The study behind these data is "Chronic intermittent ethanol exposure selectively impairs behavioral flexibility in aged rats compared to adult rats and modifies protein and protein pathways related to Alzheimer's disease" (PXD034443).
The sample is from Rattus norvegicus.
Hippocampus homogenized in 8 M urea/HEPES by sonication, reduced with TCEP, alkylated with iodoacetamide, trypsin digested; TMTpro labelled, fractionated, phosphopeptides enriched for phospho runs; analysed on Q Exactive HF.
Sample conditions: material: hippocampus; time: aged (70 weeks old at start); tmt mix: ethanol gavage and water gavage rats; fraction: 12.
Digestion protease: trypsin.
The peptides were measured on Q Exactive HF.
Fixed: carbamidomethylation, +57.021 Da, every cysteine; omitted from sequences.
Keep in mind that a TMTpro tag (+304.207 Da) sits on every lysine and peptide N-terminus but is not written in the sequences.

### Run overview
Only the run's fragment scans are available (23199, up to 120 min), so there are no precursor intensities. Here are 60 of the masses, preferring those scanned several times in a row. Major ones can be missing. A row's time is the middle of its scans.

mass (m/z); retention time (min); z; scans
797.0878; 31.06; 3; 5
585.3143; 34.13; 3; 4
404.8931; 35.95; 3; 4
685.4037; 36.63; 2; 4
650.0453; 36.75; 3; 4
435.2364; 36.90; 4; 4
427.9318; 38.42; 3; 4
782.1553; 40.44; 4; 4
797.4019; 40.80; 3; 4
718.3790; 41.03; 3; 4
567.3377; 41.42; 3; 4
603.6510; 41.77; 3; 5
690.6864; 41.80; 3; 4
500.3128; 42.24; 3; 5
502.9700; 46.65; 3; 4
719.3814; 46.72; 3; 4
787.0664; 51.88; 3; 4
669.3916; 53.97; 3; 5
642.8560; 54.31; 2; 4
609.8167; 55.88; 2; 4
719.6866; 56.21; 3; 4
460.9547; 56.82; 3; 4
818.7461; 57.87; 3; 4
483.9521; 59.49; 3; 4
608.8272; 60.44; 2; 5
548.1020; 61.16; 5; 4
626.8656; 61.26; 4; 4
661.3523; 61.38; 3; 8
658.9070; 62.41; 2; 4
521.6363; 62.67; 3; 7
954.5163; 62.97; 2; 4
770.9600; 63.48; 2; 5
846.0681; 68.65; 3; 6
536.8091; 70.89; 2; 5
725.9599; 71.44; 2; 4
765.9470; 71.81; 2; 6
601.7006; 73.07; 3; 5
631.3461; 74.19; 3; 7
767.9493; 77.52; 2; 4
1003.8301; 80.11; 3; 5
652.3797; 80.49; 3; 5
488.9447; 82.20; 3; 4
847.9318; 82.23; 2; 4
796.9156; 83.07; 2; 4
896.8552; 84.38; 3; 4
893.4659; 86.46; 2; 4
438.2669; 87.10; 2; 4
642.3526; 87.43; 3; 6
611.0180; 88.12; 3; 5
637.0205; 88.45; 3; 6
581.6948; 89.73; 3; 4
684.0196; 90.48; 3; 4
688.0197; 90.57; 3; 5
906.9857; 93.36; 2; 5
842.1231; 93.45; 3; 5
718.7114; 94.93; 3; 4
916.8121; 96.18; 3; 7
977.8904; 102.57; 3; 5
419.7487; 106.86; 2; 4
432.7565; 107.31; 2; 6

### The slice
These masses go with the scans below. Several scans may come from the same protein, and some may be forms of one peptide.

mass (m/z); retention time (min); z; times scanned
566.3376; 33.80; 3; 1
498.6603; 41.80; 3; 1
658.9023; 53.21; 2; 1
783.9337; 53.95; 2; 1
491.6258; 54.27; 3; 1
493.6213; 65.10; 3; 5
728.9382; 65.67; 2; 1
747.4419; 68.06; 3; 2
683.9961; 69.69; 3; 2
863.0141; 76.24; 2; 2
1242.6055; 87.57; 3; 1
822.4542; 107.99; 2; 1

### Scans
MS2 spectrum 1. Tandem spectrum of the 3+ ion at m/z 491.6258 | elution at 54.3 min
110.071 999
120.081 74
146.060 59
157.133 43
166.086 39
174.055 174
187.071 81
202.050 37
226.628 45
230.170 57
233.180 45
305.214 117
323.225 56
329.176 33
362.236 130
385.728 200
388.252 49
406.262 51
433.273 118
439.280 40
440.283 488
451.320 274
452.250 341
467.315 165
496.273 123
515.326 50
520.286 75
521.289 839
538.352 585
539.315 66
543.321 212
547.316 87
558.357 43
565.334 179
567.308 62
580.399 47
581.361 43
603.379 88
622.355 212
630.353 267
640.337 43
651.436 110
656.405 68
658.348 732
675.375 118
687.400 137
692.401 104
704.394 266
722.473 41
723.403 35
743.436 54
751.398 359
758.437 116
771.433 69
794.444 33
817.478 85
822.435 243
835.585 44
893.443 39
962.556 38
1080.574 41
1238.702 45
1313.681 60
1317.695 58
Call: M(ox)LGEALSK
Assignment confidence: high
Interpreted peaks: [(451.320, "y1"), (538.352, "y2"), (651.436, "y3"), (722.473, "y4"), (452.250, "b1"), (565.334, "b2"), (622.355, "b3"), (751.398, "b4"), (822.435, "b5"), (558.357, "b3-CH4SO"), (687.400, "b4-CH4SO"), (758.437, "b5-CH4SO"), (723.403, "a4"), (794.444, "a5"), (305.214, "cleaved tag")]

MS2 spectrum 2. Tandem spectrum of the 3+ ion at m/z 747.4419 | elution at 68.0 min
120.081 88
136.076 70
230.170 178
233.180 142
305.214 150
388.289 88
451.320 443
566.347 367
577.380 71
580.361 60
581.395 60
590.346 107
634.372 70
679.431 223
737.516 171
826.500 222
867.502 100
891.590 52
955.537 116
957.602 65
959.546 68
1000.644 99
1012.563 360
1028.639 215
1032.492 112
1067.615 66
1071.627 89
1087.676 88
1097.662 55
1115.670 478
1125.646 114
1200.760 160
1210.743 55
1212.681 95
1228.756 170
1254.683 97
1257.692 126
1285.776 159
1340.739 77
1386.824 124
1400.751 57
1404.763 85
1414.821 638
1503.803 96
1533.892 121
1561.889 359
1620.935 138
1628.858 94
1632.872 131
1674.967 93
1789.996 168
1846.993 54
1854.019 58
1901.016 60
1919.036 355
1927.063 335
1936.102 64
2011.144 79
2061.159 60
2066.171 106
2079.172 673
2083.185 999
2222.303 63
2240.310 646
Call: KYGASIGEFIDK
Assignment confidence: high
Interpreted peaks: [(451.320, "y1"), (566.347, "y2"), (679.431, "y3"), (826.500, "y4"), (955.537, "y5"), (1012.563, "y6"), (1125.646, "y7"), (1212.681, "y8"), (1340.739, "y10"), (1503.803, "y11"), (737.516, "b1"), (957.602, "b3"), (1028.639, "b4"), (1115.670, "b5"), (1228.756, "b6"), (1285.776, "b7"), (1414.821, "b8"), (1561.889, "b9"), (1674.967, "b10"), (1789.996, "b11"), (1097.662, "b5-H2O"), (1210.743, "b6-H2O"), (1000.644, "a4"), (1087.676, "a5"), (1200.760, "a6"), (1386.824, "a8"), (1533.892, "a9"), (2240.310, "p"), (120.081, "immonium F"), (136.076, "immonium Y"), (305.214, "cleaved tag")]

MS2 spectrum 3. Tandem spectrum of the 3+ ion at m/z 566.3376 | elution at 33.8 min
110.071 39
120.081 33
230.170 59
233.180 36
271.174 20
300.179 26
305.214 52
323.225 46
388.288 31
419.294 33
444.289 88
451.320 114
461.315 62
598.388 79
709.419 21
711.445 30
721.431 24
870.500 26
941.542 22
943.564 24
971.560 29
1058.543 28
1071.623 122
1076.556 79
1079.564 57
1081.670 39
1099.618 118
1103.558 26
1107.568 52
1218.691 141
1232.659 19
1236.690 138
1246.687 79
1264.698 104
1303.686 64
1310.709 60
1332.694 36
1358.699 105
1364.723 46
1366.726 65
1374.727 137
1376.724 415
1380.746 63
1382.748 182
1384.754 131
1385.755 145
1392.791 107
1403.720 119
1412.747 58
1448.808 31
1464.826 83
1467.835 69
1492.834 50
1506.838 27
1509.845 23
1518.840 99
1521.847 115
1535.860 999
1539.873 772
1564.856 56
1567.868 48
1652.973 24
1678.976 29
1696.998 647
Call: RPPTAGSQFK
Assignment confidence: fairly high
Interpreted peaks: [(451.320, "y1"), (598.388, "y2"), (870.500, "y5"), (941.542, "y6"), (1236.690, "y9"), (461.315, "b1"), (971.560, "b7"), (1099.618, "b8"), (1246.687, "b9"), (709.419, "y3-NH3"), (271.174, "b2-NH3++"), (943.564, "a7"), (1071.623, "a8"), (1218.691, "a9"), (1696.998, "p"), (120.081, "immonium F"), (305.214, "cleaved tag")]

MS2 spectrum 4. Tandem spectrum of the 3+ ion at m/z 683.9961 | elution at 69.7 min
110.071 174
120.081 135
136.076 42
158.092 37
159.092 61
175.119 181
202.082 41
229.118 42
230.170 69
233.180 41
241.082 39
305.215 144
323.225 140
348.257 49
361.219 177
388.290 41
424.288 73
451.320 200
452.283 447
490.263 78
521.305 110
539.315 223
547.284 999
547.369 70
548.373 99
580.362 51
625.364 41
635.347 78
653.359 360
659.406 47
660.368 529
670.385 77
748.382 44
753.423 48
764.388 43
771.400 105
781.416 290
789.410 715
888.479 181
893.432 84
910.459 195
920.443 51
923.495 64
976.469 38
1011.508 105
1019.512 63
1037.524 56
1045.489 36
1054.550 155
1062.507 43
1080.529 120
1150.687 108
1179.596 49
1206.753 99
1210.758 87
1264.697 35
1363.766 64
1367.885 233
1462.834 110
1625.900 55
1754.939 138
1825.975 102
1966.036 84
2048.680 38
Call: not identified

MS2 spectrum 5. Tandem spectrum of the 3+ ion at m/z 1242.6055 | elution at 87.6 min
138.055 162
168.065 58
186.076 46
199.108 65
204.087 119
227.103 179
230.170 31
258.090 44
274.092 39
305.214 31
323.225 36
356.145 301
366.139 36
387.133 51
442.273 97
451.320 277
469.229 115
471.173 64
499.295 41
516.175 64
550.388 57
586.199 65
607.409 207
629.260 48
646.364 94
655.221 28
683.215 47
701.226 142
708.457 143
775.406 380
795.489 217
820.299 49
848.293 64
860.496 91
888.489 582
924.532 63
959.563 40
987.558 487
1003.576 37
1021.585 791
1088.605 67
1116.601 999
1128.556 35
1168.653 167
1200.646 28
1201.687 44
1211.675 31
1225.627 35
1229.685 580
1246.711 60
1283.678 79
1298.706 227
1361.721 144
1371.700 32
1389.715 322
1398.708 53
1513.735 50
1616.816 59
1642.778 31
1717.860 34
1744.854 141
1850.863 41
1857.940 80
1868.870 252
Call: HGFELVELCPEELPEEDDDFPESTGVK
Assignment confidence: high
Interpreted peaks: [(451.320, "y1"), (550.388, "y2"), (607.409, "y3"), (708.457, "y4"), (795.489, "y5"), (924.532, "y6"), (1021.585, "y7"), (1168.653, "y8"), (1283.678, "y9"), (1398.708, "y10"), (1513.735, "y11"), (1642.778, "y12"), (1868.870, "y14"), (442.273, "b1"), (499.295, "b2"), (646.364, "b3"), (775.406, "b4"), (888.489, "b5"), (987.558, "b6"), (1116.601, "b7"), (1229.685, "b8"), (1389.715, "b9"), (1744.854, "b12"), (1857.940, "b13"), (1003.576, "y7-H2O"), (1850.863, "y14-H2O"), (1211.675, "b8-H2O"), (1371.700, "b9-H2O"), (860.496, "a5"), (959.563, "a6"), (1088.605, "a7"), (1201.687, "a8"), (1361.721, "a9"), (199.108, "int(PE-CO)"), (227.103, "int(PE)"), (258.090, "int(CP)"), (356.145, "int(PEE)"), (387.133, "int(CPE)"), (469.229, "int(PEEL)"), (471.173, "int(PEED)"), (516.175, "int(CPEE)"), (586.199, "int(PEEDD)"), (701.226, "int(PEEDDD)"), (305.214, "cleaved tag")]

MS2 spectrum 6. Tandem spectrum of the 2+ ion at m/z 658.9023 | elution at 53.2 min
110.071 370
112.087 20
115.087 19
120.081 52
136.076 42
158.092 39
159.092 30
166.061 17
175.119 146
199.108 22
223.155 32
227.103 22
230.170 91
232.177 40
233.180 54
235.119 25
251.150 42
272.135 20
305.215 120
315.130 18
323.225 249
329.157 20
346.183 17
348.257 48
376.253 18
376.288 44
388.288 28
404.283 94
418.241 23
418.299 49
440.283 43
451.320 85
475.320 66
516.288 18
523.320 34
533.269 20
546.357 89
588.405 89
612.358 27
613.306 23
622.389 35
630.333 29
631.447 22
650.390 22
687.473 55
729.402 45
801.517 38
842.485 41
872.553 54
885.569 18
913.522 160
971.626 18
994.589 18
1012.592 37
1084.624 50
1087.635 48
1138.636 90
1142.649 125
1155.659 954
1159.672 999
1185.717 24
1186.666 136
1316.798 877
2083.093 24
Call: VAIVNAVGNR
Assignment confidence: high
Interpreted peaks: [(175.119, "y1"), (346.183, "y3"), (516.288, "y5"), (630.333, "y6"), (729.402, "y7"), (842.485, "y8"), (913.522, "y9"), (404.283, "b1"), (475.320, "b2"), (588.405, "b3"), (687.473, "b4"), (801.517, "b5"), (872.553, "b6"), (971.626, "b7"), (158.092, "y1-NH3"), (272.135, "y2-NH3"), (329.157, "y3-NH3"), (613.306, "y6-NH3"), (376.288, "a1"), (650.390, "p-NH3++"), (1316.798, "p"), (112.087, "immonium R-NH3"), (305.215, "cleaved tag")]

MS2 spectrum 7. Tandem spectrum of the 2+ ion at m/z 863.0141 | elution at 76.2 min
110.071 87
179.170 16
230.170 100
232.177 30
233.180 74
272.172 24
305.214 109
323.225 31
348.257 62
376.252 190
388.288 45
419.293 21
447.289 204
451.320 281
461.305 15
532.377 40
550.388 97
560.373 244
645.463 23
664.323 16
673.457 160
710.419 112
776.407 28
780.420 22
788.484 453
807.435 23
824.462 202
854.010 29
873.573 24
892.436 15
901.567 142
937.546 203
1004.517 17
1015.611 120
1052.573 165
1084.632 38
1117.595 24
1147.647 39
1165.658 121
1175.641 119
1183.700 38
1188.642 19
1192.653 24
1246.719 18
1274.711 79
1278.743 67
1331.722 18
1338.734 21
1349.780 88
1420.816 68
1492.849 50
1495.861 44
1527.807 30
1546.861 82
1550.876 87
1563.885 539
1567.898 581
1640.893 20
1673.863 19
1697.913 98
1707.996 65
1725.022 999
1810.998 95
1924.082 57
Call: AALLDINCVK
Assignment confidence: high
Interpreted peaks: [(451.320, "y1"), (550.388, "y2"), (710.419, "y3"), (824.462, "y4"), (937.546, "y5"), (1052.573, "y6"), (1165.658, "y7"), (1278.743, "y8"), (1349.780, "y9"), (376.252, "b1"), (447.289, "b2"), (560.373, "b3"), (673.457, "b4"), (788.484, "b5"), (901.567, "b6"), (1015.611, "b7"), (1175.641, "b8"), (1274.711, "b9"), (807.435, "y4-NH3"), (1147.647, "y7-H2O"), (348.257, "a1"), (419.293, "a2"), (532.377, "a3"), (645.463, "a4"), (873.573, "a6"), (1246.719, "a9"), (854.010, "p-H2O++"), (1725.022, "p"), (305.214, "cleaved tag")]

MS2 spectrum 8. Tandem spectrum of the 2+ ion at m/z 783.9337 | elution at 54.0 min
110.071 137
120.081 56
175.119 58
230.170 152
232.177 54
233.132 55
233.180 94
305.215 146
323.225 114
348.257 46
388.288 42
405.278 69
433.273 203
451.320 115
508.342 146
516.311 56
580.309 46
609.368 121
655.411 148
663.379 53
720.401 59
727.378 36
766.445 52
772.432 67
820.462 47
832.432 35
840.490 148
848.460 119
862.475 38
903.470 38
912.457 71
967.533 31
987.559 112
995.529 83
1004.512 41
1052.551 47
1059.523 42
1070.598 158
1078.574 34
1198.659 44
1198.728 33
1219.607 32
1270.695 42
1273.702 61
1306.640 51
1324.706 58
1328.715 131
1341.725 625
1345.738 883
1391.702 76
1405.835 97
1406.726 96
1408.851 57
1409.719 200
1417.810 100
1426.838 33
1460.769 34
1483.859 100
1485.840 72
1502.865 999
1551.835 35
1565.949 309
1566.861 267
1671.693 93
Call: QM(ox)FGQFGK
Assignment confidence: high
Interpreted peaks: [(451.320, "y1"), (508.342, "y2"), (655.411, "y3"), (840.490, "y5"), (987.559, "y6"), (433.273, "b1"), (580.309, "b2"), (727.378, "b3"), (912.457, "b5"), (1059.523, "b6"), (766.445, "y4-NH3"), (1070.598, "y7-CH4SO"), (516.311, "b2-CH4SO"), (663.379, "b3-CH4SO"), (720.401, "b4-CH4SO"), (848.460, "b5-CH4SO"), (995.529, "b6-CH4SO"), (1052.551, "b7-CH4SO"), (405.278, "a1"), (1566.861, "p"), (120.081, "immonium F"), (305.215, "cleaved tag")]

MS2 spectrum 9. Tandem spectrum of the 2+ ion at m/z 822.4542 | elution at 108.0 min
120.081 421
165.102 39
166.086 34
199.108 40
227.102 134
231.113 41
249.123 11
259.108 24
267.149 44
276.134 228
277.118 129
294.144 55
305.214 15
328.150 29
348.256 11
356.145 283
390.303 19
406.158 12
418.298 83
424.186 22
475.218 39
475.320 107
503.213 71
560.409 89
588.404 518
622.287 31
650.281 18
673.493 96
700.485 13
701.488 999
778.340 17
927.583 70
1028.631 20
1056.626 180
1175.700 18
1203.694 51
Call: LGLIPEEFFQF
Assignment confidence: high
Interpreted peaks: [(166.086, "y1"), (294.144, "y2"), (418.298, "b1"), (475.320, "b2"), (588.404, "b3"), (701.488, "b4"), (927.583, "b6"), (1056.626, "b7"), (1203.694, "b8"), (276.134, "y2-H2O"), (277.118, "y2-NH3"), (424.186, "y3-NH3"), (390.303, "a1"), (560.409, "a3"), (673.493, "a4"), (1028.631, "a7"), (1175.700, "a8"), (199.108, "int(PE-CO)"), (227.102, "int(PE)"), (356.145, "int(PEE)"), (406.158, "int(EEF)"), (503.213, "int(PEEF)"), (650.281, "int(PEEFF)"), (778.340, "int(PEEFFQ)"), (120.081, "immonium F"), (305.214, "cleaved tag")]

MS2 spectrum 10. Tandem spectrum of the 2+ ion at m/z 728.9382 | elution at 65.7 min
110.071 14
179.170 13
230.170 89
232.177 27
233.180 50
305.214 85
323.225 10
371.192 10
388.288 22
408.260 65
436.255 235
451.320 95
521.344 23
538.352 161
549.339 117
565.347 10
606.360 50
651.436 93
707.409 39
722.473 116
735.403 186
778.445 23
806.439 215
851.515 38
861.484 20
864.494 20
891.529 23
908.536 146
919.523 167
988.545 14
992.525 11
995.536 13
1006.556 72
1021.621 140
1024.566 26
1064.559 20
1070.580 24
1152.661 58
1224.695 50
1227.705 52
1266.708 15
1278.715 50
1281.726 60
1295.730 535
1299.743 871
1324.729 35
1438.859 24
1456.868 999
Relative to scan 1, the neutral mass is about 15.99 Da lighter. The peaks in common include scan 1's y1, y2, y3 and y4. Shifted by that mass: scan 1's b1 to 436.255, b2 to 549.339, b3 to 606.360, b4 to 735.403, b5 to 806.439.
Call: MLGEALSK
Assignment confidence: high
Interpreted peaks: [(451.320, "y1"), (538.352, "y2"), (651.436, "y3"), (722.473, "y4"), (851.515, "y5"), (908.536, "y6"), (1021.621, "y7"), (436.255, "b1"), (549.339, "b2"), (606.360, "b3"), (735.403, "b4"), (806.439, "b5"), (919.523, "b6"), (1006.556, "b7"), (988.545, "b7-H2O"), (408.260, "a1"), (521.344, "a2"), (707.409, "a4"), (778.445, "a5"), (891.529, "a6"), (1456.868, "p"), (371.192, "int(LGEA)"), (305.214, "cleaved tag")]

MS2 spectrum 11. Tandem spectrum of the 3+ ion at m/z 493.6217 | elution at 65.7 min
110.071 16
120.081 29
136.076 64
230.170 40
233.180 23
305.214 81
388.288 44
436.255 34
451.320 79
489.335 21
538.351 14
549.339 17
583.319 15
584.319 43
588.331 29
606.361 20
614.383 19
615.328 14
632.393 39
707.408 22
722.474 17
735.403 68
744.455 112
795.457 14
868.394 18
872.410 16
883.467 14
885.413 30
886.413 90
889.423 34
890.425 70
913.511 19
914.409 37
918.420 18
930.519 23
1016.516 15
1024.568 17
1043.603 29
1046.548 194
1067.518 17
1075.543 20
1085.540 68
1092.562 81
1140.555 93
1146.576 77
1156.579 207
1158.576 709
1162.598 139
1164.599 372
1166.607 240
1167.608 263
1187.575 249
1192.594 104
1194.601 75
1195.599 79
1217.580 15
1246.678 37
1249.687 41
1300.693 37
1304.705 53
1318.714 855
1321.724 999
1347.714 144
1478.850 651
Call: MLGEALSK with a sodium ion in place of a proton (+21.982 Da); the site is not settled
Assignment confidence: low
Interpreted peaks: [(451.320, "y1"), (538.351, "y2"), (722.474, "y4"), (930.519, "y6"), (1043.603, "y7"), (436.255, "b1"), (549.339, "b2"), (606.361, "b3"), (1478.850, "p"), (305.214, "cleaved tag")]

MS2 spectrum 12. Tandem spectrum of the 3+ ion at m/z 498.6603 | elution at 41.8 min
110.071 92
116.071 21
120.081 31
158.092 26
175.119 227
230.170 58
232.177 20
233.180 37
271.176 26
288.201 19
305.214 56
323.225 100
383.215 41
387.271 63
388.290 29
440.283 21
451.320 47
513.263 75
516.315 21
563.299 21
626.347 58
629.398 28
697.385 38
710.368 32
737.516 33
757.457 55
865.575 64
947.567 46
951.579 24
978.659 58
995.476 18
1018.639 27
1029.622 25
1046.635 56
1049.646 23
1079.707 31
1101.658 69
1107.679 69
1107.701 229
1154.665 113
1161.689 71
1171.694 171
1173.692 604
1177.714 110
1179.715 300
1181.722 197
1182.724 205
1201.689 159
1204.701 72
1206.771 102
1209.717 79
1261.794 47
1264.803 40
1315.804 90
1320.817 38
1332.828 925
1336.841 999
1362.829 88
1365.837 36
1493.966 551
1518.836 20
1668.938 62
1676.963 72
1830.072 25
Call: KQLEVIR
Assignment confidence: fairly high
Interpreted peaks: [(175.119, "y1"), (288.201, "y2"), (387.271, "y3"), (516.315, "y4"), (629.398, "y5"), (757.457, "y6"), (737.516, "b1"), (865.575, "b2"), (978.659, "b3"), (1107.701, "b4"), (1206.771, "b5"), (158.092, "y1-NH3"), (271.176, "y2-NH3"), (1079.707, "a4"), (1493.966, "p"), (305.214, "cleaved tag")]

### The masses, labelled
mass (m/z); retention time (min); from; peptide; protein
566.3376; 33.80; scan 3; RPPTAGSQFK; Myo1b
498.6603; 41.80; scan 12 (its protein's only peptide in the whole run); KQLEVIR; Map3k7 (rests on one peptide)
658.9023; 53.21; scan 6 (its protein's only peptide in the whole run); VAIVNAVGNR; Fat3 (rests on one peptide)
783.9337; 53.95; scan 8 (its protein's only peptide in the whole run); QM(ox)FGQFGK; Rbfox2 (rests on one peptide)
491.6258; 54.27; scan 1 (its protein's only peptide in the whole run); M(ox)LGEALSK; Phb2 (rests on one peptide)
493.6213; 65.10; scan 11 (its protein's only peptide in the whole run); MLGEALSK + a sodium ion in place of a proton (+21.982 Da) (site open) (only a guess); Phb2, if the peptide is right (rests on one peptide)
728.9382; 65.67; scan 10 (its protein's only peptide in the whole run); MLGEALSK; Phb2 (rests on one peptide)
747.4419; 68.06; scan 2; KYGASIGEFIDK; Atp5pb
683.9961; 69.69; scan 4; unlabelled; -
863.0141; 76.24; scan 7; AALLDINCVK; Acsl4
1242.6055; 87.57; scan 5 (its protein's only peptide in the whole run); HGFELVELCPEELPEEDDDFPESTGVK; Aagab (rests on one peptide)
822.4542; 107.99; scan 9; LGLIPEEFFQF; Atp5pb

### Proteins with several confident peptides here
- Scans 2 and 9: 2 peptides of ATP synthase peripheral stalk subunit b, mitochondrial (Atp5pb, P19511). These scans cover residues 56-66 and 115-126 of its 256 residues.